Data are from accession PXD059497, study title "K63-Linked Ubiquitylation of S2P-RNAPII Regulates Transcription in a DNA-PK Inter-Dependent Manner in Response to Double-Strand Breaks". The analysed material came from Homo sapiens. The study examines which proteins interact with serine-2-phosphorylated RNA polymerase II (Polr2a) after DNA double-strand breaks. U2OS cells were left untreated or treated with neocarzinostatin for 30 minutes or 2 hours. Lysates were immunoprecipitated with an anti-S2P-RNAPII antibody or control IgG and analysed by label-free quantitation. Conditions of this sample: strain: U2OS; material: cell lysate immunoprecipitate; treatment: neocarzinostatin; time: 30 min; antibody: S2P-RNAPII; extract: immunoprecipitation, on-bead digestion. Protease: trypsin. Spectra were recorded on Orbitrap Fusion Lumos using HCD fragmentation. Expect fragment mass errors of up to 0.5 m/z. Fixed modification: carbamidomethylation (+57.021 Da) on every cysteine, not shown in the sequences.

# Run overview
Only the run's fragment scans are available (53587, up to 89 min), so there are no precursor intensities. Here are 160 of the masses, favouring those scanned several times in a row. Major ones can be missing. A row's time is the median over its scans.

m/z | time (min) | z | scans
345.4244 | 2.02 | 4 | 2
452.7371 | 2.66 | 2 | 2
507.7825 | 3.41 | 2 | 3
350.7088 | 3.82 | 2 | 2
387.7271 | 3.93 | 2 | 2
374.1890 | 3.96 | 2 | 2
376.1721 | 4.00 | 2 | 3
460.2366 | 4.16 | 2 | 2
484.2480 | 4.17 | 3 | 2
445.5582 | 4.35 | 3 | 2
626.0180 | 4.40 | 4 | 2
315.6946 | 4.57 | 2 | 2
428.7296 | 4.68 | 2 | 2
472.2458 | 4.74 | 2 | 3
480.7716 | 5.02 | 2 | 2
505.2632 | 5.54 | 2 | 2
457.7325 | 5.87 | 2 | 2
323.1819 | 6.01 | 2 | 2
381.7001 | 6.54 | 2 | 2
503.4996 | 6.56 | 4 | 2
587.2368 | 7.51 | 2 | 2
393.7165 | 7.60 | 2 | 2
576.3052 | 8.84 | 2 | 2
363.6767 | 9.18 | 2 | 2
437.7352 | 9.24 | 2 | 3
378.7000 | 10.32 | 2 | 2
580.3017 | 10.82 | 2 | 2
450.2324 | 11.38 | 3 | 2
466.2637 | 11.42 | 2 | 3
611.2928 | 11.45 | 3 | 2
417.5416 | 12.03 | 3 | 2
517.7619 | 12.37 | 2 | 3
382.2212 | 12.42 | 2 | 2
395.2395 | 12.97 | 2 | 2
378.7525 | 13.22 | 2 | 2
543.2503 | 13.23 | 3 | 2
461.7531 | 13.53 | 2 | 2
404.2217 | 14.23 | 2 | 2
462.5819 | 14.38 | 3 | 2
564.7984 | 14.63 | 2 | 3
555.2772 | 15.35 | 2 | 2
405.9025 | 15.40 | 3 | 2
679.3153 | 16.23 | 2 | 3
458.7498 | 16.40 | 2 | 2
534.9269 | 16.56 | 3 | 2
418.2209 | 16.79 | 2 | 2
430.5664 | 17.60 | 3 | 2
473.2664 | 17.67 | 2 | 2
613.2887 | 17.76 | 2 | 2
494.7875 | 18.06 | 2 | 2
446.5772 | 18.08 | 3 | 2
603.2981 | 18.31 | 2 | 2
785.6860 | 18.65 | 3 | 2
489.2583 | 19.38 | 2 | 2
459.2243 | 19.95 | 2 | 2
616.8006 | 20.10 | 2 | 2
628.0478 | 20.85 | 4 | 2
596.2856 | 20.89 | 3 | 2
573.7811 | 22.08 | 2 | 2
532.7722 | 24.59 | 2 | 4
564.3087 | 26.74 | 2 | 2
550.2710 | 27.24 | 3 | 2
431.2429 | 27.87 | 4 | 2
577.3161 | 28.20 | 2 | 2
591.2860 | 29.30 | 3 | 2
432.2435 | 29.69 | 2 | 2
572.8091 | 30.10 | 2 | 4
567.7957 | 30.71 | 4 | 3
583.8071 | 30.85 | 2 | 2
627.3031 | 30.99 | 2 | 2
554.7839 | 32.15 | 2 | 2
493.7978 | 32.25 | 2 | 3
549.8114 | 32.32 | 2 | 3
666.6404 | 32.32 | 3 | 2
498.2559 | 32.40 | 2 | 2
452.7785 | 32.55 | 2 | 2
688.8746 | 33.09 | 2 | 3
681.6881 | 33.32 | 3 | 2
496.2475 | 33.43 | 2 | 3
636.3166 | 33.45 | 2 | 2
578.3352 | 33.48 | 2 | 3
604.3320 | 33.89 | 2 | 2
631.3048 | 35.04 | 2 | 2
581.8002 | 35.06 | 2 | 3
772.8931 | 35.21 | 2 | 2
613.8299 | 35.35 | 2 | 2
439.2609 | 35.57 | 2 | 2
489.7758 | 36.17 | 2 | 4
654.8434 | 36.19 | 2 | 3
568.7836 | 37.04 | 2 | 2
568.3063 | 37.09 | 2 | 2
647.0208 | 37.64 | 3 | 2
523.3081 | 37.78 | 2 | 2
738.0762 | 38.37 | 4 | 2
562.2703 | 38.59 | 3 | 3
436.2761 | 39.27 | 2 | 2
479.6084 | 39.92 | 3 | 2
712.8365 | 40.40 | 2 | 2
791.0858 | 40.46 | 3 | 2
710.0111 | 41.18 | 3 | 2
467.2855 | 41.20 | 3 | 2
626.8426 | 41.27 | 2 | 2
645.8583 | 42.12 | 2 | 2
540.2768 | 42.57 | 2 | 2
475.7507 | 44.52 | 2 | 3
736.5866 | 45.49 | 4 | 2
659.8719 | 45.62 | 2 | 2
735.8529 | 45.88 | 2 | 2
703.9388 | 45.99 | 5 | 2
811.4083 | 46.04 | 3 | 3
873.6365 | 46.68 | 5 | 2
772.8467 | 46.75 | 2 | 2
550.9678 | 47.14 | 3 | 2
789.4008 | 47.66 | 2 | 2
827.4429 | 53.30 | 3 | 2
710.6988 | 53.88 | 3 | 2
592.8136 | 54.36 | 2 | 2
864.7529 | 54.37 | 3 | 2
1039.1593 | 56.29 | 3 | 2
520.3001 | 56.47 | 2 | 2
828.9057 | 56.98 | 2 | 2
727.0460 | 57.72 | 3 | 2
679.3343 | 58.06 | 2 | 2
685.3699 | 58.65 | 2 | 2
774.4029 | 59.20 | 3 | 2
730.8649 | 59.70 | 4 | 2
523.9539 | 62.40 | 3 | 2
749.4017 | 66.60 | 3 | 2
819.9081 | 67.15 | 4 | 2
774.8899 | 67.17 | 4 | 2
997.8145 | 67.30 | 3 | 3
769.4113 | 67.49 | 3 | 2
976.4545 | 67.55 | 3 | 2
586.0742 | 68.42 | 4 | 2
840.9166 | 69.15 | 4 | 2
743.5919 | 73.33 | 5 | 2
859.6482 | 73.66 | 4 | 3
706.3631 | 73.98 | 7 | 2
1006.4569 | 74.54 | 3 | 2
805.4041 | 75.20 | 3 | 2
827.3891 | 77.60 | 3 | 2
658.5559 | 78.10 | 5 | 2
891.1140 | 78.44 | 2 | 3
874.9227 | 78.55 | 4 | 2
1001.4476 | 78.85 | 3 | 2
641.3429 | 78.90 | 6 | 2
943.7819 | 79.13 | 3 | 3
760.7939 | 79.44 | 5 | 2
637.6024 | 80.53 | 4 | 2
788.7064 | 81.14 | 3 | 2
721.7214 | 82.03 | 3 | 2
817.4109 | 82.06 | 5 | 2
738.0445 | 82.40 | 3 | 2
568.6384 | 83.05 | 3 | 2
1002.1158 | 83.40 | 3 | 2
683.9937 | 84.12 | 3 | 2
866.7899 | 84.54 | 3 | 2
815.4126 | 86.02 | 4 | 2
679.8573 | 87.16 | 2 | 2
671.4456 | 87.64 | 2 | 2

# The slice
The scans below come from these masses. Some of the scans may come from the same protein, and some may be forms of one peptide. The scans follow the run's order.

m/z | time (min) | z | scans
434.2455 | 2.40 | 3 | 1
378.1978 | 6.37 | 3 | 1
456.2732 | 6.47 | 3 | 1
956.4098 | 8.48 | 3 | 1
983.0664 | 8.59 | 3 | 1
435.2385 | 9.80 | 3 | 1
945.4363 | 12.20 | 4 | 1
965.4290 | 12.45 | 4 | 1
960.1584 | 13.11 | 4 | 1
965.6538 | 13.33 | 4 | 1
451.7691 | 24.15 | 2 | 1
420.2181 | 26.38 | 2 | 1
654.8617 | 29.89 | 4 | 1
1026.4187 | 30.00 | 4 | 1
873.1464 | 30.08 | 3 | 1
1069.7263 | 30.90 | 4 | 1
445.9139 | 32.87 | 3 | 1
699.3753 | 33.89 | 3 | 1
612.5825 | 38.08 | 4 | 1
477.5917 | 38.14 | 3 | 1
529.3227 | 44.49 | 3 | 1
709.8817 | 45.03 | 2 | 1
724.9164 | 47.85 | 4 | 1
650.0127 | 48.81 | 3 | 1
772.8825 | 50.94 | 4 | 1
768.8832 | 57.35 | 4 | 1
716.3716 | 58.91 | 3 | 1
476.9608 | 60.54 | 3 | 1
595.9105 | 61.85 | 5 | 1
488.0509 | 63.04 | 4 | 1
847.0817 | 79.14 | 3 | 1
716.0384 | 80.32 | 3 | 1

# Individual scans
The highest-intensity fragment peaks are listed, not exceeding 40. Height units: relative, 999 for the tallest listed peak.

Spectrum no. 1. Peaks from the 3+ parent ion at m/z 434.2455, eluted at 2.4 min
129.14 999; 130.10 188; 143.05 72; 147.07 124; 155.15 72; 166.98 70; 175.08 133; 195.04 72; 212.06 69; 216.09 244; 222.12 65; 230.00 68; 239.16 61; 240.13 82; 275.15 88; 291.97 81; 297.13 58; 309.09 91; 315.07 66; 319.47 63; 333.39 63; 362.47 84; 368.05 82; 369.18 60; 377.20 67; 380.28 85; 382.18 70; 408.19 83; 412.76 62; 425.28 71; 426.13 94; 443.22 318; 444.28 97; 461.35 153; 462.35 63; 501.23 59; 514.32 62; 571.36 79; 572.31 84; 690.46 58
Assignment: KQEGPATQVSKK
Posterior probability: 99%
Could also be: -
From: Treacle protein (TCOF1, Q13428)
Peak assignments: 147.07 = y(1); 275.15 = y(2); 461.35 = y(4); 690.46 = y(6); 443.22 = b(4); 571.36 = y(5)-H2O; 572.31 = y(5)-NH3; 239.16 = b(2)-H2O; 240.13 = b(2)-NH3; 425.28 = b(4)-H2O; 426.13 = b(4)-NH3; 297.13 = b(6)-H2O++; 129.14 = y(1)-H2O or b(2)++; 462.35 = y(4) isotope

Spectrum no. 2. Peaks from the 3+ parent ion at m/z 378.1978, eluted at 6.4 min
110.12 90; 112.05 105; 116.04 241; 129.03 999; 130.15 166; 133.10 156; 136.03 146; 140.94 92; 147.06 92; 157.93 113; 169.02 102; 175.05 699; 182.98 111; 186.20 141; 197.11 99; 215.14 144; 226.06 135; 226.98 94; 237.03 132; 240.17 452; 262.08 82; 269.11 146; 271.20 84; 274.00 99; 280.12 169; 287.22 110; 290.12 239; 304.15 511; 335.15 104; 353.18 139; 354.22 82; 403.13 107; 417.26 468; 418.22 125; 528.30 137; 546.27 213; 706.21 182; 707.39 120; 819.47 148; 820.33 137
Assignment: GQKLCEIER
Posterior probability: 99%
Could also be: -
From: Protein DEK (DEK, P35659)
Peak assignments: 175.05 = y(1); 304.15 = y(2); 417.26 = y(3); 546.27 = y(4); 274.00 = y(4)++; 706.21 = y(5); 819.47 = y(6); 186.20 = b(2); 287.22 = y(2)-NH3; 169.02 = b(2)-NH3; 418.22 = y(3) isotope

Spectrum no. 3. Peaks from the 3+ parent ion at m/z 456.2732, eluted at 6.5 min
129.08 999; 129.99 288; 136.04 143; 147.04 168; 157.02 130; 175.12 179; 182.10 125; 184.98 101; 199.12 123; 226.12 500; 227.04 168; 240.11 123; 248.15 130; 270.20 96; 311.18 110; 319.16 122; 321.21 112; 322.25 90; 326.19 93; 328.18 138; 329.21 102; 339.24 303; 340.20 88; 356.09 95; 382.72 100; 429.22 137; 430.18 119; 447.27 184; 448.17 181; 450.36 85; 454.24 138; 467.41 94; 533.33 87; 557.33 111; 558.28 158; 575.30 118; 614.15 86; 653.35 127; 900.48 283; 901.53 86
Assignment: KPKLPEVQQATK
Posterior probability: 98%
Could also be: -
From: Treacle protein (TCOF1, Q13428)
Peak assignments: 147.04 = y(1); 248.15 = y(2); 319.16 = y(3); 447.27 = y(4); 575.30 = y(5); 900.48 = y(8); 226.12 = b(2); 467.41 = b(4); 129.08 = y(1)-H2O; 429.22 = y(4)-H2O; 557.33 = y(5)-H2O; 558.28 = y(5)-NH3; 326.19 = a(3); 901.53 = y(8) isotope

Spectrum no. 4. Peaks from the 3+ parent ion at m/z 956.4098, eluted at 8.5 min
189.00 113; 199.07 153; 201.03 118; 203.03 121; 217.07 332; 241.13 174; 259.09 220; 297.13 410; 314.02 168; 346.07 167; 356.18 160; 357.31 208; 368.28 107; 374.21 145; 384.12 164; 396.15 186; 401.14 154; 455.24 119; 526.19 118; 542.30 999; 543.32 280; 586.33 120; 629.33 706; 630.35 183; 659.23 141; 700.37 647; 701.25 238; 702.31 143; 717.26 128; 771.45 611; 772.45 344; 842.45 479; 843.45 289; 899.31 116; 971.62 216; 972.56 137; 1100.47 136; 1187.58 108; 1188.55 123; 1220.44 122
Assignment: AEKQEDSESSEEESDSEEAAASPAQVK
Posterior probability: 99%
Could also be: -
From: Treacle protein (TCOF1, Q13428)
Peak assignments: 374.21 = y(3); 542.30 = y(5); 629.33 = y(6); 700.37 = y(7); 771.45 = y(8); 842.45 = y(9); 971.62 = y(10); 1100.47 = y(11); 1187.58 = y(12); 201.03 = b(2); 586.33 = b(5); 1220.44 = b(11); 356.18 = y(3)-H2O; 899.31 = b(8)-H2O; 543.32 = y(5) isotope; 630.35 = y(6) isotope; 772.45 = y(8) isotope; 843.45 = y(9) isotope; 972.56 = y(10) isotope

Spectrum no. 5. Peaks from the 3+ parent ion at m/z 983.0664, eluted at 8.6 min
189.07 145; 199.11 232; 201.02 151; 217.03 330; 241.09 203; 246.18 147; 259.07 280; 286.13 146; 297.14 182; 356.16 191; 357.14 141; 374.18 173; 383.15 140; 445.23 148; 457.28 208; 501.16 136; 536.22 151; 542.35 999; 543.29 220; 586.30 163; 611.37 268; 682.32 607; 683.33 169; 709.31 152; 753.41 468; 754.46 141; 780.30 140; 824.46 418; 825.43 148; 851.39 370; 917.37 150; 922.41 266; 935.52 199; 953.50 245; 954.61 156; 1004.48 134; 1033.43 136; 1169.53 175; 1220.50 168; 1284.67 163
Compared with scan 4, this peptide measures about 79.97 Da heavier. Recurring here: that scan's b(2), b(5), b(11), y(3) and y(5). Moved by the same mass: scan 4's y(6) to 709.31, y(7) to 780.30, y(8) to 851.39, y(9) to 922.41.
Assignment: AEKQEDSESSEEESDSEEAAAS(+79.97)PAQVK
Posterior probability: 99%
Could also be: -
From: Treacle protein (TCOF1, Q13428)
Peak assignments: 246.18 = y(2); 374.18 = y(3); 445.23 = y(4); 542.35 = y(5); 709.31 = y(6); 780.30 = y(7); 851.39 = y(8); 922.41 = y(9); 201.02 = b(2); 457.28 = b(4); 586.30 = b(5); 917.37 = b(8); 1220.50 = b(11); 356.16 = y(3)-H2O; 611.37 = y(6)-H3PO4; 682.32 = y(7)-H3PO4; 753.41 = y(8)-H3PO4; 824.46 = y(9)-H3PO4; 953.50 = y(10)-H3PO4; 1033.43 = y(10)-H2O; 1169.53 = y(12)-H3PO4; 1284.67 = y(13)-H3PO4; 1004.48 = b(9) or b(18)-H2O++; 543.29 = y(5) isotope; 754.46 = y(8)-H3PO4 isotope; 825.43 = y(9)-H3PO4 isotope; 954.61 = y(10)-H3PO4 isotope

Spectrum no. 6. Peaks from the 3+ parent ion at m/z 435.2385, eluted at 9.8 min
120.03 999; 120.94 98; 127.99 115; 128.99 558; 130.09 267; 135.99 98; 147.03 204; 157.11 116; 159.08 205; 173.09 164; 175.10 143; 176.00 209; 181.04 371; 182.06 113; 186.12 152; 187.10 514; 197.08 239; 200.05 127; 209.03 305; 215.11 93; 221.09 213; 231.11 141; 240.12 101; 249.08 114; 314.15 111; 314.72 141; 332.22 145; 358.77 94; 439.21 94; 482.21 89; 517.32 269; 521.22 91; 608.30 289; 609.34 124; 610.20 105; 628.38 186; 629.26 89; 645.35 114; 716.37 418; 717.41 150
Assignment: EPFTIAQGKGQK
Posterior probability: 99%
Could also be: -
From: Protein DEK (DEK, P35659)
Peak assignments: 147.03 = y(1); 332.22 = y(3); 517.32 = y(5); 645.35 = y(6); 716.37 = y(7); 358.77 = y(7)++; 128.99 = y(1)-H2O; 209.03 = b(2)-H2O; 120.03 = immonium F; 717.41 = y(7) isotope

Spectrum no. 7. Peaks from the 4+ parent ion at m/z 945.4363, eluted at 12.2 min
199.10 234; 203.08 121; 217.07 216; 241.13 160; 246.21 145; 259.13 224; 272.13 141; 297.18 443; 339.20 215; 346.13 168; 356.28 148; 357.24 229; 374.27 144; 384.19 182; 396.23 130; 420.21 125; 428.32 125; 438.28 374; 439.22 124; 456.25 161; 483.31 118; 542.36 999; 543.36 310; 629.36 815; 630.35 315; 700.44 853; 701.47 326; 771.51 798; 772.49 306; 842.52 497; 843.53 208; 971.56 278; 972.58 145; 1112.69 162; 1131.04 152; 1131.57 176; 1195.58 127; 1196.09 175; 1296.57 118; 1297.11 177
Relative to scan 4, this peptide measures about 911.51 Da heavier. The peaks in common include that scan's y(3), y(5), y(6), y(7), y(8), y(9) and y(10). Shifted by that mass: scan 4's b(2) to 1112.69 (b(11) here).
Assignment: TGPTVTQVKAEKQEDSESSEEESDSEEAAASPAQVK
Posterior probability: 90%
Could also be: -
From: Treacle protein (TCOF1, Q13428)
Peak assignments: 246.21 = y(2); 374.27 = y(3); 542.36 = y(5); 629.36 = y(6); 700.44 = y(7); 771.51 = y(8); 842.52 = y(9); 971.56 = y(10); 357.24 = b(4); 456.25 = b(5); 1112.69 = b(11); 1131.04 = b(21)++; 1195.58 = b(22)++; 1296.57 = b(24)++; 356.28 = y(3)-H2O; 339.20 = b(4)-H2O; 438.28 = b(5)-H2O; 428.32 = y(4)-NH3 or a(5); 439.22 = b(5)-H2O isotope; 543.36 = y(5) isotope; 630.35 = y(6) isotope; 701.47 = y(7) isotope; 772.49 = y(8) isotope; 843.53 = y(9) isotope; 972.58 = y(10) isotope

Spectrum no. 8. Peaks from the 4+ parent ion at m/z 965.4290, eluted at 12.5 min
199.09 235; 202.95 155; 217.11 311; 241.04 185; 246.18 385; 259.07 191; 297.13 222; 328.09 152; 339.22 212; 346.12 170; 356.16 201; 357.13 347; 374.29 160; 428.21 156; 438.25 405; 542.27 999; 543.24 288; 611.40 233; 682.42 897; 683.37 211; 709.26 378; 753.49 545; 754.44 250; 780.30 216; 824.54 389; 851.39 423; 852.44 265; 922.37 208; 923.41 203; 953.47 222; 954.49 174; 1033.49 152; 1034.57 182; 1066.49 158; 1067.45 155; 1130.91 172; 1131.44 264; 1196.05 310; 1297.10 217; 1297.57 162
Relative to scan 7, this peptide measures about 79.97 Da heavier. The peaks in common include scan 7's b(4), b(21)++, y(2), y(3) and y(5). Shifted by that mass: scan 7's y(6) to 709.26, y(7) to 780.30, y(8) to 851.39, y(9) to 922.37.
Assignment: TGPTVTQVKAEKQEDSESSEEESDSEEAAAS(+79.97)PAQVK
Posterior probability: 90%
Could also be: -
From: Treacle protein (TCOF1, Q13428)
Peak assignments: 246.18 = y(2); 374.29 = y(3); 542.27 = y(5); 709.26 = y(6); 780.30 = y(7); 851.39 = y(8); 922.37 = y(9); 357.13 = b(4); 1066.49 = b(20)++; 1131.44 = b(21)++; 356.16 = y(3)-H2O; 682.42 = y(7)-H3PO4; 753.49 = y(8)-H3PO4; 824.54 = y(9)-H3PO4; 953.47 = y(10)-H3PO4; 1033.49 = y(10)-H2O; 438.25 = b(5)-H2O; 428.21 = y(4)-NH3 or a(5); 543.24 = y(5) isotope; 683.37 = y(7)-H3PO4 isotope; 754.44 = y(8)-H3PO4 isotope; 852.44 = y(8) isotope

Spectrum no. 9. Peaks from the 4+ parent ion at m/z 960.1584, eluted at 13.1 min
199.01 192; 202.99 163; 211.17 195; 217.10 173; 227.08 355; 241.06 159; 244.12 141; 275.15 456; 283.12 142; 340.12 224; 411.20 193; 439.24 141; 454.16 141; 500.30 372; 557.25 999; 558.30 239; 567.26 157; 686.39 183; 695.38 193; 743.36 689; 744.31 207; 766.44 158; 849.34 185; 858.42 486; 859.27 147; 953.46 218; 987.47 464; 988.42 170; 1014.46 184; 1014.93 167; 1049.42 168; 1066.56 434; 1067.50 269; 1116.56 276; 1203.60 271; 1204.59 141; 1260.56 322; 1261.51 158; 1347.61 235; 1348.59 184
Assignment: LPEVQQATKAPESSDDSEDSSDSSSGSEEDGEGPQGAK
Posterior probability: 99%
Could also be: -
From: Treacle protein (TCOF1, Q13428)
Peak assignments: 275.15 = y(3); 500.30 = y(5); 557.25 = y(6); 686.39 = y(7); 743.36 = y(8); 858.42 = y(9); 987.47 = y(10); 1116.56 = y(11); 1203.60 = y(12); 1260.56 = y(13); 1347.61 = y(14); 211.17 = b(2); 340.12 = b(3); 439.24 = b(4); 567.26 = b(5); 695.38 = b(6); 766.44 = b(7); 1066.56 = b(10); 1014.46 = b(19)++; 558.30 = y(6) isotope; 744.31 = y(8) isotope; 859.27 = y(9) isotope; 988.42 = y(10) isotope; 1067.50 = b(10) isotope; 1204.59 = y(12) isotope; 1261.51 = y(13) isotope; 1348.59 = y(14) isotope

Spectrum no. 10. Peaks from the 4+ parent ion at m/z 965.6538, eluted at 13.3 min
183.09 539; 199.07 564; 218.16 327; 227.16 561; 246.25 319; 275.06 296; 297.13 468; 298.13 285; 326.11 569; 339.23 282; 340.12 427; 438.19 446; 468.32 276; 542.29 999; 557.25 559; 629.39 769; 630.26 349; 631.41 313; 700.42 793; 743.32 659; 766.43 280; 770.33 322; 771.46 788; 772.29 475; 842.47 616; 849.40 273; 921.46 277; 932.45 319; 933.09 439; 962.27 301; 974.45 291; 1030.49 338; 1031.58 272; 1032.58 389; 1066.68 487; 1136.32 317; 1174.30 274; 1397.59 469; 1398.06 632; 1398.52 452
Assignment: LPEVQQATKAPESSDDSEDSSDSSSGSEEDGEGPQGAK plus a sodium ion in place of a proton (+21.982 Da), site not determined
Posterior probability: 40%
Could also be: something unlisted (60%)
From: Treacle protein (TCOF1, Q13428), if the peptide is right
Peak assignments: 218.16 = y(2); 275.06 = y(3); 557.25 = y(6); 743.32 = y(8); 974.45 = y(20)++; 1397.59 = y(28)++; 1174.30 = y(35)+++; 340.12 = b(3); 766.43 = b(7); 1066.68 = b(10); 183.09 = a(2); 849.40 = b(8)-H2O or b(16)++

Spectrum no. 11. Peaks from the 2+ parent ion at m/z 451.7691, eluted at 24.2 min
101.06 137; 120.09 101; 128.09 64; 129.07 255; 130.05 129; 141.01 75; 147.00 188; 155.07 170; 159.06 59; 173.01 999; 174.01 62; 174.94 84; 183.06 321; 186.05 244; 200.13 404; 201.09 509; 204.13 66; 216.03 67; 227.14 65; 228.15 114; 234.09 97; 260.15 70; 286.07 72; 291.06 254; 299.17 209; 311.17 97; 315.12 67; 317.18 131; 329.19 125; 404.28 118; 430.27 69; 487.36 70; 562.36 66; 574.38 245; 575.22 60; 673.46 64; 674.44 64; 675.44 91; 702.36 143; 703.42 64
Assignment: TVANLLSGK
Posterior probability: 95%
Could also be: -
From: Treacle protein (TCOF1, Q13428)
Peak assignments: 147.00 = y(1); 204.13 = y(2); 291.06 = y(3); 404.28 = y(4); 702.36 = y(7); 201.09 = b(2); 129.07 = y(1)-H2O; 186.05 = y(2)-H2O; 183.06 = b(2)-H2O; 173.01 = a(2); 703.42 = y(7) isotope

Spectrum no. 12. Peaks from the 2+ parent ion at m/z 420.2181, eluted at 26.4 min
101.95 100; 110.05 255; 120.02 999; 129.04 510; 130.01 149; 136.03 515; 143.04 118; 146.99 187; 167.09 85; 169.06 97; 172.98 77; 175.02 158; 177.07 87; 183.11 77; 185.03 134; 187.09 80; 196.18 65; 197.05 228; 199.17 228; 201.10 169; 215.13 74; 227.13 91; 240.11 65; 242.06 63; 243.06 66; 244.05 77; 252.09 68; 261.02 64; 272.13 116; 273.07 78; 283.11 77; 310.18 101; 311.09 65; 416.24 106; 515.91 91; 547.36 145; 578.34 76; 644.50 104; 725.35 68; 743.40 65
Assignment: not identified

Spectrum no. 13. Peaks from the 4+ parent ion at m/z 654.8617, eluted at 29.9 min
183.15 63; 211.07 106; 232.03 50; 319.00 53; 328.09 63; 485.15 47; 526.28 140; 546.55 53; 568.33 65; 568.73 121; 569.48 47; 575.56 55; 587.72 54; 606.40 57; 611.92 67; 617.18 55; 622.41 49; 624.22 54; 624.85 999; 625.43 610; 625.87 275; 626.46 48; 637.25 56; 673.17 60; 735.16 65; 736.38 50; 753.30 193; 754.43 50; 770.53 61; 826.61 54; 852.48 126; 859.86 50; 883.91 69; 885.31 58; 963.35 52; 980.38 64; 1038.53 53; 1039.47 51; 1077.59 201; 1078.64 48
Assignment: LPPGRKPPGPPPGPPPPQVVQMYGR
Posterior probability: 90%
Could also be: -
From: WW domain-binding protein 11 (WBP11, Q9Y2W2)
Peak assignments: 232.03 = y(2); 526.28 = y(4); 753.30 = y(6); 852.48 = y(7); 1077.59 = y(9); 211.07 = b(2); 624.85 = b(13)++; 637.25 = y(5)-NH3; 754.43 = y(6) isotope; 1078.64 = y(9) isotope

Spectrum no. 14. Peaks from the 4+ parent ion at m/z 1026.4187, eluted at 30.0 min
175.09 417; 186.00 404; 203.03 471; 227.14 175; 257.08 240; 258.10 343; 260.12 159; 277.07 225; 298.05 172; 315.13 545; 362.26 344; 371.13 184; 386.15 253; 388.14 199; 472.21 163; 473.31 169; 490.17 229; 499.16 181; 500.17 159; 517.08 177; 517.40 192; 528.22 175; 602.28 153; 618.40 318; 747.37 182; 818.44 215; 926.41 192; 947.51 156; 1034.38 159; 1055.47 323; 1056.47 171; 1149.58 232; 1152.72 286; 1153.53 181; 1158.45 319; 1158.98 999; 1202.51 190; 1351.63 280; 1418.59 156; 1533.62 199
Assignment: MAGQEIPEEGREVEEFSEDDDEDDSDDSEAEKQSQK
Posterior probability: 90%
Could also be: -
From: WW domain-binding protein 11 (WBP11, Q9Y2W2)
Peak assignments: 362.26 = y(3); 490.17 = y(4); 618.40 = y(5); 747.37 = y(6); 818.44 = y(7); 947.51 = y(8); 1149.58 = y(10); 1351.63 = y(12); 926.41 = y(24)+++; 1158.45 = y(30)+++; 203.03 = b(2); 260.12 = b(3); 388.14 = b(4); 517.08 = b(5); 257.08 = y(2)-H2O; 472.21 = y(4)-H2O; 473.31 = y(4)-NH3; 371.13 = b(4)-NH3; 499.16 = b(5)-H2O; 175.09 = a(2); 602.28 = a(6); 1034.38 = y(9) or y(27)-H2O+++

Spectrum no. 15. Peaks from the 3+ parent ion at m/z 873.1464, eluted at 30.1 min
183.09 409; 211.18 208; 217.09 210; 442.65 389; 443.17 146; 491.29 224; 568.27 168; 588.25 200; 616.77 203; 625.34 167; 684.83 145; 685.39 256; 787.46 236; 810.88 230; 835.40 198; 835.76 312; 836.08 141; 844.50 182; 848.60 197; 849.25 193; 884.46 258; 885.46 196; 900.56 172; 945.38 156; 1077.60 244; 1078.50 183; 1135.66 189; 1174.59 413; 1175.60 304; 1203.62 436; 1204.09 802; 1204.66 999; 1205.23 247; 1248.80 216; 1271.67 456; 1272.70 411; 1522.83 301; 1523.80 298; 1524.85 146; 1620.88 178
Assignment: LPPGRKPPGPPPGPPPPQVVQMYGR isolated at M+1
Posterior probability: 90%
Could also be: -
From: WW domain-binding protein 11 (WBP11, Q9Y2W2)
Peak assignments: 1077.60 = y(9); 1174.59 = y(10); 1271.67 = y(11); 684.83 = y(12)++; 1522.83 = y(14); 1204.09 = y(23)++; 211.18 = b(2); 900.56 = b(9); 1248.80 = b(13); 625.34 = b(13)++; 183.09 = a(2); 835.40 = y(7)-NH3 or y(24)+++; 1078.50 = y(9) isotope; 1175.60 = y(10) isotope; 1272.70 = y(11) isotope; 1523.80 = y(14) isotope

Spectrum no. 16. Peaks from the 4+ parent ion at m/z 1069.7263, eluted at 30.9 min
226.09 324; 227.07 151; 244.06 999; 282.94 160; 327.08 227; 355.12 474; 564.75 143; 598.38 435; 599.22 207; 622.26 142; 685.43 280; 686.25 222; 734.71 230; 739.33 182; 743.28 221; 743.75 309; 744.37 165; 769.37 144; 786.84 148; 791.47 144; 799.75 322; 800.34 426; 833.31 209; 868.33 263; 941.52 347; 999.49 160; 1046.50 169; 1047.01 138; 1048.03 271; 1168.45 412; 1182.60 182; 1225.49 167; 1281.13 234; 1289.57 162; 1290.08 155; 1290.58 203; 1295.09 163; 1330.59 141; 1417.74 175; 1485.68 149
Assignment: SKEGHSLEMENENLVEN(+0.98)GADSDEDDNSFLKQQSPQEPK
Posterior probability: 55%
Could also be: SKEGHSLEMENENLVENGADSDEDDN(+0.98)SFLKQQSPQEPK (15%); SKEGHSLEMENENLVENGADSDEDDNSFLKQQSPQEPK isolated at M+1 (15%); something unlisted (15%)
The extra dalton could be deamidation or an isotope peak.
From: LIM domain and actin-binding protein 1 (LIMA1, Q9UHB6)
Peak assignments (best match): 244.06 = y(2); 598.38 = y(5); 685.43 = y(6); 941.52 = y(8); 1182.60 = y(10); 1046.50 = y(18)++; 1168.45 = y(21)++; 1290.08 = y(23)++; 739.33 = b(7); 868.33 = b(8); 999.49 = b(9); 564.75 = b(10)++; 622.26 = b(11)++; 1485.68 = b(13); 743.75 = b(13)++; 800.34 = b(14)++; 226.09 = y(2)-H2O; 355.12 = y(3)-H2O; 1281.13 = y(23)-H2O++; 1330.59 = y(24)-H2O++; 327.08 = b(3)-H2O; 1225.49 = y(22)++ or b(11)-NH3; 599.22 = y(5) isotope

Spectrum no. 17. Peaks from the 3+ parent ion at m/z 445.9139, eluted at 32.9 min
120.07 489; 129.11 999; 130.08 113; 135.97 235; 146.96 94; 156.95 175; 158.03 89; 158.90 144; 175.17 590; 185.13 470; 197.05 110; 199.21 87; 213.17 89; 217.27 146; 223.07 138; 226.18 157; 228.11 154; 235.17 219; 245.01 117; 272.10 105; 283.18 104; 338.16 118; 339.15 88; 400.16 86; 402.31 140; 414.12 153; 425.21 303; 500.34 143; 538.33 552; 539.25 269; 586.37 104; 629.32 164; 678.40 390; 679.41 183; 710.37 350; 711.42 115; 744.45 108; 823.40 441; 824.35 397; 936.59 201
Assignment: VGDKILGDLSYR
Posterior probability: 99%
Could also be: -
From: Mediator of RNA polymerase II transcription subunit 17 (MED17, Q9NVC6)
Peak assignments: 175.17 = y(1); 338.16 = y(2); 425.21 = y(3); 213.17 = y(3)++; 538.33 = y(4); 710.37 = y(6); 823.40 = y(7); 936.59 = y(8); 272.10 = b(3); 129.11 = a(2); 400.16 = b(4) or b(8)++; 135.97 = immonium Y; 711.42 = y(6) isotope

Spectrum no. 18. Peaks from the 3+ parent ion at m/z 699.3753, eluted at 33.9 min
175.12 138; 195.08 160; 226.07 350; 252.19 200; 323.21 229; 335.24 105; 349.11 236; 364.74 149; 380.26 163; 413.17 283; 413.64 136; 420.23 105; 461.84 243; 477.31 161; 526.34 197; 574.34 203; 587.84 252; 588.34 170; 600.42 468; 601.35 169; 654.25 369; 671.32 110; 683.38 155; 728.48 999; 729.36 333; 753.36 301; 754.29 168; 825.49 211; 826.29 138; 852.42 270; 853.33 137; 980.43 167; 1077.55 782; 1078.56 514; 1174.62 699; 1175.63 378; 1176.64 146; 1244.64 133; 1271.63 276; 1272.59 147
Compared with scan 13, the neutral mass is about 520.31 Da lighter. The peaks in common include that scan's y(4), y(6), y(7) and y(9). Moved by the same mass, divided by the ion's charge: that scan's b(13)++ to 364.74 (b(8)++ here).
Assignment: KPPGPPPGPPPPQVVQMYGR
Posterior probability: 99%
Could also be: -
From: WW domain-binding protein 11 (WBP11, Q9Y2W2)
Peak assignments: 175.12 = y(1); 526.34 = y(4); 654.25 = y(5); 753.36 = y(6); 852.42 = y(7); 980.43 = y(8); 1077.55 = y(9); 1174.62 = y(10); 587.84 = y(10)++; 1271.63 = y(11); 226.07 = b(2); 323.21 = b(3); 380.26 = b(4); 477.31 = b(5); 574.34 = b(6); 671.32 = b(7); 728.48 = b(8); 364.74 = b(8)++; 825.49 = b(9); 413.17 = b(9)++; 461.84 = b(10)++; 1244.64 = b(13); 729.36 = b(8) isotope; 754.29 = y(6) isotope; 853.33 = y(7) isotope; 1078.56 = y(9) isotope; 1175.63 = y(10) isotope; 1272.59 = y(11) isotope

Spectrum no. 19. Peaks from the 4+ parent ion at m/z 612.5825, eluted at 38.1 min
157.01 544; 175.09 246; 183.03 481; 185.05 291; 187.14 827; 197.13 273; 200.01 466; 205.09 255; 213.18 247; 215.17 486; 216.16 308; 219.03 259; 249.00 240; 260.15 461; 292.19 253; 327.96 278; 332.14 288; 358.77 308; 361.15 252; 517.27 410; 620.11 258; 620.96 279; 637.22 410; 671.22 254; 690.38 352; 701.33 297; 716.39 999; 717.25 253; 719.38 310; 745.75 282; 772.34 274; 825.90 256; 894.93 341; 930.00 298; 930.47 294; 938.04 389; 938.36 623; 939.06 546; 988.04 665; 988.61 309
Compared with scan 6, the neutral mass is about 1143.61 Da heavier. Recurring here: scan 6's y(3), y(5), y(7) and y(7)++.
Assignment: LTMQVSSLQREPFTIAQGKGQK
Posterior probability: 99%
Could also be: -
From: Protein DEK (DEK, P35659)
Peak assignments: 332.14 = y(3); 517.27 = y(5); 716.39 = y(7); 358.77 = y(7)++; 930.47 = y(9); 894.93 = y(16)++; 938.36 = y(17)++; 701.33 = y(19)+++; 215.17 = b(2); 988.61 = b(9); 637.22 = b(11)++; 197.13 = b(2)-H2O; 187.14 = a(2); 717.25 = y(7) isotope

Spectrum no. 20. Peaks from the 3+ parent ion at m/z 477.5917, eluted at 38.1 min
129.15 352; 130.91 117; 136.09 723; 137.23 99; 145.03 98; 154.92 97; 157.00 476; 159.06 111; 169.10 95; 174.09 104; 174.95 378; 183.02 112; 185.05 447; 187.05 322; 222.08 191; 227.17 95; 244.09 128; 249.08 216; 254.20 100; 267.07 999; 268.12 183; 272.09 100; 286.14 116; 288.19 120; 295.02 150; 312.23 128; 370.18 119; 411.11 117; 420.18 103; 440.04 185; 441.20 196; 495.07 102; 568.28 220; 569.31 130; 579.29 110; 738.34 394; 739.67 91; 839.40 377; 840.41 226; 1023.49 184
Assignment: MYIALTGLQHAGR
Posterior probability: 80%
Could also be: something unlisted (20%)
From: Complex I assembly factor ACAD9, mitochondrial (ACAD9, Q9H845), if the peptide is right
Peak assignments: 174.95 = y(1); 440.04 = y(4); 568.28 = y(5); 738.34 = y(7); 370.18 = y(7)++; 839.40 = y(8); 420.18 = y(8)++; 1023.49 = y(10); 295.02 = b(2); 157.00 = y(1)-H2O; 286.14 = y(3)-NH3; 267.07 = a(2); 136.09 = immonium Y; 840.41 = y(8) isotope

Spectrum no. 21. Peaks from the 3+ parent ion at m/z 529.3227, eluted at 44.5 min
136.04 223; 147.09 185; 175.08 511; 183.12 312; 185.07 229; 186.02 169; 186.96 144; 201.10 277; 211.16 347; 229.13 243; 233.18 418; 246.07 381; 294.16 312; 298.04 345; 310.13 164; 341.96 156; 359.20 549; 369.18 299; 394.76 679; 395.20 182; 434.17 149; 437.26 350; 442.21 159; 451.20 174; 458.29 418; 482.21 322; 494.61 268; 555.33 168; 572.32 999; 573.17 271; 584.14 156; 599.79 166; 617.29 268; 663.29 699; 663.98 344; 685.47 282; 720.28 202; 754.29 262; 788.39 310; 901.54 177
Assignment: FLKRQDLLNVLAR
Posterior probability: 99%
Could also be: -
From: PAT complex subunit CCDC47 (CCDC47, Q96A33)
Peak assignments: 175.08 = y(1); 246.07 = y(2); 359.20 = y(3); 458.29 = y(4); 572.32 = y(5); 685.47 = y(6); 599.79 = y(10)++; 663.29 = y(11)++; 720.28 = y(12)++; 788.39 = b(6); 394.76 = b(6)++; 901.54 = b(7); 451.20 = b(7)++; 229.13 = y(2)-NH3; 555.33 = y(5)-NH3; 233.18 = a(2); 573.17 = y(5) isotope

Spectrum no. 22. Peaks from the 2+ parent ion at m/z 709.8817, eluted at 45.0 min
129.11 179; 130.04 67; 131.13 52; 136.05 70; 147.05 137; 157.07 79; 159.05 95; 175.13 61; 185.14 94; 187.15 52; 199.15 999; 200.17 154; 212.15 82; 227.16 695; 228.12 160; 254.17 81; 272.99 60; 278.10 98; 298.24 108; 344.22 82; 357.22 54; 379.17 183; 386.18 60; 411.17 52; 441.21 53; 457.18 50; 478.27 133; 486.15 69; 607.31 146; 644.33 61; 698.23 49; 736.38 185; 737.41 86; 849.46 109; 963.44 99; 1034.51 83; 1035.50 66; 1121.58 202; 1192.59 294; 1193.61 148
Assignment: LLASANLEEVTMK
Posterior probability: 99%
Could also be: -
From: Protein DEK (DEK, P35659)
Peak assignments: 147.05 = y(1); 278.10 = y(2); 379.17 = y(3); 478.27 = y(4); 607.31 = y(5); 736.38 = y(6); 849.46 = y(7); 963.44 = y(8); 1034.51 = y(9); 1121.58 = y(10); 1192.59 = y(11); 227.16 = b(2); 298.24 = b(3); 129.11 = y(1)-H2O; 644.33 = y(12)-H2O++; 199.15 = a(2); 357.22 = a(4); 737.41 = y(6) isotope; 1035.50 = y(9) isotope; 1193.61 = y(11) isotope

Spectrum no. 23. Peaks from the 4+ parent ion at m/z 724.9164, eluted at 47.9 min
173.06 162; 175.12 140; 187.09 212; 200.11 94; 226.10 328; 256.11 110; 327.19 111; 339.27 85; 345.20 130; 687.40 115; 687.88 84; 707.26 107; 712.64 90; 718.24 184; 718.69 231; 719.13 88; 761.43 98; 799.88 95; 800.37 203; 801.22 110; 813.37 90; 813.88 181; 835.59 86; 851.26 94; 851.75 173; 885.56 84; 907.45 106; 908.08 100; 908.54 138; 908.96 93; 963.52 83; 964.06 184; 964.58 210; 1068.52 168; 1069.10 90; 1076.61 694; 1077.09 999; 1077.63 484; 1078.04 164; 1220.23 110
Assignment: ATATISAKPQITNPKAEITRFVPTALR isolated at M+1
Posterior probability: 90%
Could also be: -
From: WW domain-binding protein 11 (WBP11, Q9Y2W2)
Peak assignments: 175.12 = y(1); 687.40 = y(12)++; 800.37 = y(14)++; 907.45 = y(16)++; 964.06 = y(17)++; 1077.09 = y(19)++; 718.24 = y(19)+++; 851.26 = y(23)+++; 173.06 = b(2); 345.20 = b(4); 226.10 = b(3)-H2O; 327.19 = b(4)-H2O

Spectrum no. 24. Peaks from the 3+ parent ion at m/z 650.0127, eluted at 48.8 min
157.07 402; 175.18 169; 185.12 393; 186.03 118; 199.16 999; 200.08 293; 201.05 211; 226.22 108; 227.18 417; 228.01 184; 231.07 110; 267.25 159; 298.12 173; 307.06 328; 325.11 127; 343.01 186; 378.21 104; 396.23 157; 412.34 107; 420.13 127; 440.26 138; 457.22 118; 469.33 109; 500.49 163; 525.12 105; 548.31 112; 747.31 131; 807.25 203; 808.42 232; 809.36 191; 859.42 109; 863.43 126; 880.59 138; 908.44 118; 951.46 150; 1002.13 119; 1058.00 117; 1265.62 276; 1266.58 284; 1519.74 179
Relative to scan 22, the neutral mass is about 529.27 Da heavier. Recurring here: that scan's b(2) and b(3). Shifted by that mass: scan 22's y(2) to 807.25 (y(6) here), y(3) to 908.44 (y(7) here), y(6) to 1265.62 (y(10) here).
Assignment: LLASANLEEVTMKQICK
Posterior probability: 99%
Could also be: -
From: Protein DEK (DEK, P35659)
Peak assignments: 307.06 = y(2); 420.13 = y(3); 548.31 = y(4); 807.25 = y(6); 908.44 = y(7); 1265.62 = y(10); 747.31 = y(12)++; 227.18 = b(2); 298.12 = b(3); 199.16 = a(2)

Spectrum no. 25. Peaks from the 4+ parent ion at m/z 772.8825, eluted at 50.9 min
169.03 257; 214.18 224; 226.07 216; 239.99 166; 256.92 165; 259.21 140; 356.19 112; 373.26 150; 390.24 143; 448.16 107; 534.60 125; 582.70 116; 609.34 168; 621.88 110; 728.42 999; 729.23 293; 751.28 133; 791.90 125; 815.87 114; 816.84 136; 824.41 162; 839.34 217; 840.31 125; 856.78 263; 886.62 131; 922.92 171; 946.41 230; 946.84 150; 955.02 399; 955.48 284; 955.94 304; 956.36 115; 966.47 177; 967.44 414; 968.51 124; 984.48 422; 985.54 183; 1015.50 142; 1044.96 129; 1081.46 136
Assignment: QIIRDMEKLDEM(+15.99)EFNPVQQPQLNEK
Posterior probability: 80%
Could also be: QIIRDM(+15.99)EKLDEMEFNPVQQPQLNEK (5%)
Same sequence; the site is what is uncertain.
From: WW domain-binding protein 11 (WBP11, Q9Y2W2)
Peak assignments (best match): 390.24 = y(3); 728.42 = y(6); 984.48 = y(8); 886.62 = b(7); 621.88 = b(10)++; 824.41 = b(13)++; 955.02 = b(15)++; 259.21 = y(2)-NH3; 373.26 = y(3)-NH3; 966.47 = y(8)-H2O; 967.44 = y(8)-NH3; 609.34 = b(5)-NH3; 214.18 = a(2); 729.23 = y(6) isotope; 968.51 = y(8)-NH3 isotope; 985.54 = y(8) isotope

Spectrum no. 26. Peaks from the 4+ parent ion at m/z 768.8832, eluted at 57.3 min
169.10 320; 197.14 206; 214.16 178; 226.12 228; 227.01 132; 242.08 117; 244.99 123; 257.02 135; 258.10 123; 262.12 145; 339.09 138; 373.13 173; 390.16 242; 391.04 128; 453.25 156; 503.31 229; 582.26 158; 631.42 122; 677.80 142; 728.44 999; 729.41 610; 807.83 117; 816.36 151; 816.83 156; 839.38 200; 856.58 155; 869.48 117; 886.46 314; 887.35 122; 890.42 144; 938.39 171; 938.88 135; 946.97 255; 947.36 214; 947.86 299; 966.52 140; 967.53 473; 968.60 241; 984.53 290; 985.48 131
Assignment: QIIRDMEKLDEMEFNPVQQPQLNEK
Posterior probability: 99%
Could also be: -
From: WW domain-binding protein 11 (WBP11, Q9Y2W2)
Peak assignments: 390.16 = y(3); 503.31 = y(4); 631.42 = y(5); 728.44 = y(6); 856.58 = y(7); 984.53 = y(8); 242.08 = b(2); 886.46 = b(7); 816.36 = b(13)++; 890.42 = b(14)++; 946.97 = b(15)++; 966.52 = y(8)-H2O; 967.53 = y(8)-NH3; 869.48 = b(7)-NH3; 214.16 = a(2); 729.41 = y(6) isotope; 887.35 = b(7) isotope; 968.60 = y(8)-NH3 isotope; 985.48 = y(8) isotope

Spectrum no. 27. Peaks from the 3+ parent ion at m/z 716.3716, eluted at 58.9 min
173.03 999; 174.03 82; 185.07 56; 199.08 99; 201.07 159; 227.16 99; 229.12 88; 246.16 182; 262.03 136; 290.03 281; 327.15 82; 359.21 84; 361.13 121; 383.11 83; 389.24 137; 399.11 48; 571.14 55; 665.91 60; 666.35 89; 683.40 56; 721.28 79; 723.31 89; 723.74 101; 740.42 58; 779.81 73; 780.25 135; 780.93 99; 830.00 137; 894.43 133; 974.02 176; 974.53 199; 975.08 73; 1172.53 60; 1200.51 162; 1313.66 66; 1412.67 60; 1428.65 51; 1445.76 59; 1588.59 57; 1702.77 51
Assignment: SICEVLDLERSGVNSELVK
Posterior probability: 90%
Could also be: -
From: Protein DEK (DEK, P35659)
Peak assignments: 246.16 = y(2); 359.21 = y(3); 666.35 = y(12)++; 1445.76 = y(13); 723.74 = y(13)++; 780.25 = y(14)++; 894.43 = y(16)++; 974.02 = y(17)++; 201.07 = b(2); 361.13 = b(3); 229.12 = y(2)-NH3; 1200.51 = y(11)-NH3; 1313.66 = y(12)-NH3; 1428.65 = y(13)-NH3; 571.14 = b(5)-H2O; 173.03 = a(2)

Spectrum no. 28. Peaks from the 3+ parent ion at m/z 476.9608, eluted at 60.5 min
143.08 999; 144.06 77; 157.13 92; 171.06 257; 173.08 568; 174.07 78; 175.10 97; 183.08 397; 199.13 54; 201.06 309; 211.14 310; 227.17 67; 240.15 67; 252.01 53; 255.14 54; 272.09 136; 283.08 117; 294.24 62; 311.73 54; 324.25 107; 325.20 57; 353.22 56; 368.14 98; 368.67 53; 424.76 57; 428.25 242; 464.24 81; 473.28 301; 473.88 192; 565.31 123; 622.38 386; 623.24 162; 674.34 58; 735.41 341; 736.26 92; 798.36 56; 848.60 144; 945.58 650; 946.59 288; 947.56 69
Assignment: AVSILPLLGHGVPR
Posterior probability: 99%
Could also be: -
From: WW domain-binding protein 11 (WBP11, Q9Y2W2)
Peak assignments: 175.10 = y(1); 272.09 = y(2); 428.25 = y(4); 565.31 = y(5); 283.08 = y(5)++; 622.38 = y(6); 311.73 = y(6)++; 735.41 = y(7); 368.14 = y(7)++; 848.60 = y(8); 424.76 = y(8)++; 945.58 = y(9); 473.28 = y(9)++; 171.06 = b(2); 157.13 = y(1)-H2O; 255.14 = y(2)-NH3; 240.15 = b(3)-H2O; 143.08 = a(2); 623.24 = y(6) isotope; 736.26 = y(7) isotope; 946.59 = y(9) isotope

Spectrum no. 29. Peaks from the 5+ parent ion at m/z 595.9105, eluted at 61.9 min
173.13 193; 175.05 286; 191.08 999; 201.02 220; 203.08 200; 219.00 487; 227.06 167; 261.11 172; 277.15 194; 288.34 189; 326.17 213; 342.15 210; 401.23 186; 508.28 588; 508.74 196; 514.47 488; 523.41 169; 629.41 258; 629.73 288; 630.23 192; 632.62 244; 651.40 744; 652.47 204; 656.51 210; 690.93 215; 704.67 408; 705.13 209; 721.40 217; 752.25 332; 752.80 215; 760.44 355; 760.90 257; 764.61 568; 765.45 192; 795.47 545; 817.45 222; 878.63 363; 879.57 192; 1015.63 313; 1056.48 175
Assignment: FATEKQCPEDHLYVLEHNLHLLIR
Posterior probability: 99%
Could also be: -
From: Mediator of RNA polymerase II transcription subunit 17 (MED17, Q9NVC6)
Peak assignments: 175.05 = y(1); 288.34 = y(2); 401.23 = y(3); 514.47 = y(4); 651.40 = y(5); 326.17 = y(5)++; 764.61 = y(6); 878.63 = y(7); 1015.63 = y(8); 508.28 = y(8)++; 760.44 = y(12)++; 817.45 = y(13)++; 1056.48 = y(17)++; 704.67 = y(17)+++; 219.00 = b(2); 191.08 = a(2); 201.02 = b(2)-H2O or y(3)++; 629.41 = y(10)++ or y(15)+++; 652.47 = y(5) isotope; 765.45 = y(6) isotope; 879.57 = y(7) isotope

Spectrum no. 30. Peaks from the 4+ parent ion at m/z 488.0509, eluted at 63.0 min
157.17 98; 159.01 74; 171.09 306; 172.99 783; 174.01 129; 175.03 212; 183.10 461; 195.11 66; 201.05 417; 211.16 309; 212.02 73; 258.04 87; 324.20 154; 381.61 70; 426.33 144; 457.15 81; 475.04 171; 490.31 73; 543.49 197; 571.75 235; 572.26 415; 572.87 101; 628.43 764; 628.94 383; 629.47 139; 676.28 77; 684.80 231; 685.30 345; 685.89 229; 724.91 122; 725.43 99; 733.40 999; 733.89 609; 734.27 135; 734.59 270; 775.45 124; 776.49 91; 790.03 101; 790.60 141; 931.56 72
Compared with scan 28, this peptide measures about 520.31 Da heavier. Shared peaks include scan 28's b(2) and y(1). Moved by the same mass, divided by the ion's charge: scan 28's y(5)++ to 543.49 (y(10)++ here), y(6)++ to 572.26 (y(11)++ here), y(8)++ to 685.30 (y(13)++ here), y(9)++ to 733.40 (y(14)++ here).
Assignment: AVSILPLLGHGVPRLPPGR
Posterior probability: 99%
Could also be: -
From: WW domain-binding protein 11 (WBP11, Q9Y2W2)
Peak assignments: 175.03 = y(1); 426.33 = y(4); 475.04 = y(9)++; 543.49 = y(10)++; 572.26 = y(11)++; 381.61 = y(11)+++; 685.30 = y(13)++; 457.15 = y(13)+++; 733.40 = y(14)++; 790.03 = y(15)++; 171.09 = b(2); 258.04 = b(3); 157.17 = y(1)-H2O; 775.45 = y(7)-NH3; 931.56 = y(9)-NH3

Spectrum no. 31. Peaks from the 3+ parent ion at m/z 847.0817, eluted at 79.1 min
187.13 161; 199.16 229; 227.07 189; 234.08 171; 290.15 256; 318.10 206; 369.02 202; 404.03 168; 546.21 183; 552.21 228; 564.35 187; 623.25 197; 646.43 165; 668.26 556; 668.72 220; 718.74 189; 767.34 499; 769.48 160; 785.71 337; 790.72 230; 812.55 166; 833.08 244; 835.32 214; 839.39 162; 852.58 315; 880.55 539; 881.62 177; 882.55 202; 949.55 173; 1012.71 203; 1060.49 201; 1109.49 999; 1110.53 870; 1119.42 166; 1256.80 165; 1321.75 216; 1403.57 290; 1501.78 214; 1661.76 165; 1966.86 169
Assignment: RATPIEVLCENFPEEMATYLR
Posterior probability: 90%
Could also be: -
From: Casein kinase I isoform gamma-2 (CSNK1G2, P78368) (or a close relative)
Peak assignments: 552.21 = y(4); 623.25 = y(5); 1109.49 = y(9); 668.26 = b(6); 767.34 = b(7); 880.55 = b(8); 881.62 = b(8) isotope; 1110.53 = y(9) isotope

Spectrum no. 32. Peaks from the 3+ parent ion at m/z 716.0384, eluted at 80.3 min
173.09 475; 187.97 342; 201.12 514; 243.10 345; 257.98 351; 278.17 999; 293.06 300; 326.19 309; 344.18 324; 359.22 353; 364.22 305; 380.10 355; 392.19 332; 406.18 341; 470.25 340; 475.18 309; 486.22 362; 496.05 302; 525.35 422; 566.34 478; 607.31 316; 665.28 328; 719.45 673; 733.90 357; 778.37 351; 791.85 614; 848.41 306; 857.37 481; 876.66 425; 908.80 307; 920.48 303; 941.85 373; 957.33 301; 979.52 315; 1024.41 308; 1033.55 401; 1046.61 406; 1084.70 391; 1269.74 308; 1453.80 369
Assignment: no confident match

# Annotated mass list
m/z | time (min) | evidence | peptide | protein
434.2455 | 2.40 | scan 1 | KQEGPATQVSKK | TCOF1
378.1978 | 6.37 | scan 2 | GQKLCEIER | DEK
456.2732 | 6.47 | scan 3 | KPKLPEVQQATK | TCOF1
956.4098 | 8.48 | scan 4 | AEKQEDSESSEEESDSEEAAASPAQVK | TCOF1
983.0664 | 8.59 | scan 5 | AEKQEDSESSEEESDSEEAAAS(+79.97)PAQVK | TCOF1
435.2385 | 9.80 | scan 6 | EPFTIAQGKGQK | DEK
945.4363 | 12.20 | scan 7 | TGPTVTQVKAEKQEDSESSEEESDSEEAAASPAQVK | TCOF1
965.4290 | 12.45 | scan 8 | TGPTVTQVKAEKQEDSESSEEESDSEEAAAS(+79.97)PAQVK | TCOF1
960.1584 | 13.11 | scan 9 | LPEVQQATKAPESSDDSEDSSDSSSGSEEDGEGPQGAK | TCOF1
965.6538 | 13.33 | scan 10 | LPEVQQATKAPESSDDSEDSSDSSSGSEEDGEGPQGAK, carrying a sodium ion in place of a proton (+21.982 Da) at an undetermined site (only a guess) | TCOF1, if the peptide is right
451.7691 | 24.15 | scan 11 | TVANLLSGK | TCOF1
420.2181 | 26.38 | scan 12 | unassigned | -
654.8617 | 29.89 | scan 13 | LPPGRKPPGPPPGPPPPQVVQMYGR | WBP11
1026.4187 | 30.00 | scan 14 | MAGQEIPEEGREVEEFSEDDDEDDSDDSEAEKQSQK | WBP11
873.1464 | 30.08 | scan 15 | LPPGRKPPGPPPGPPPPQVVQMYGR isolated at M+1 | WBP11
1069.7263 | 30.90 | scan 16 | SKEGHSLEMENENLVEN(+0.98)GADSDEDDNSFLKQQSPQEPK (uncertain) | LIMA1
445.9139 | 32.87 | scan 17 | VGDKILGDLSYR | MED17
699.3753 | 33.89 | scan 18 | KPPGPPPGPPPPQVVQMYGR | WBP11
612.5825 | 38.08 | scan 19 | LTMQVSSLQREPFTIAQGKGQK | DEK
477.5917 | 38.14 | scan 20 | MYIALTGLQHAGR (uncertain) | ACAD9, if the peptide is right
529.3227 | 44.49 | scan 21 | FLKRQDLLNVLAR | CCDC47
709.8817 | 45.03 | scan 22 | LLASANLEEVTMK | DEK
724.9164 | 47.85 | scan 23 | ATATISAKPQITNPKAEITRFVPTALR isolated at M+1 | WBP11
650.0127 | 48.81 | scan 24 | LLASANLEEVTMKQICK | DEK
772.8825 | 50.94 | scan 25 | QIIRDMEKLDEM(+15.99)EFNPVQQPQLNEK (site uncertain) | WBP11
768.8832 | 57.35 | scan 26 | QIIRDMEKLDEMEFNPVQQPQLNEK | WBP11
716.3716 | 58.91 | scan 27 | SICEVLDLERSGVNSELVK | DEK
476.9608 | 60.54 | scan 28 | AVSILPLLGHGVPR | WBP11
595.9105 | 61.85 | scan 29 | FATEKQCPEDHLYVLEHNLHLLIR | MED17
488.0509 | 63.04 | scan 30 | AVSILPLLGHGVPRLPPGR | WBP11
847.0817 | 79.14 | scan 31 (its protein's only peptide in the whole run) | RATPIEVLCENFPEEMATYLR | CSNK1G2 (or a close relative) (rests on one peptide)
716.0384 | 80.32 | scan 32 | unassigned | -

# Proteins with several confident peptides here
- Scans 1, 3, 4, 5, 7, 8, 9 and 11: 6 peptides of Treacle protein (TCOF1, Q13428). These scans cover residues 147-155, 747-782, 1054-1065 and 1127-1167 of its 1488 residues. Scan 10 may belong here too.
- Scans 2, 6, 19, 22, 24 and 27: 6 peptides of Protein DEK (DEK, P35659). These scans cover residues 66-93, 159-177 and 332-348 of its 375 residues.
- Scans 13, 14, 15, 18, 23, 25, 26, 28 and 30: 7 peptides of WW domain-binding protein 11 (WBP11, Q9Y2W2). These scans cover residues 52-76, 179-217, 337-372 and 558-584 of its 641 residues.
- Scans 17 and 29: 2 peptides of Mediator of RNA polymerase II transcription subunit 17 (MED17, Q9NVC6). These scans cover residues 199-210 and 357-380 of its 651 residues.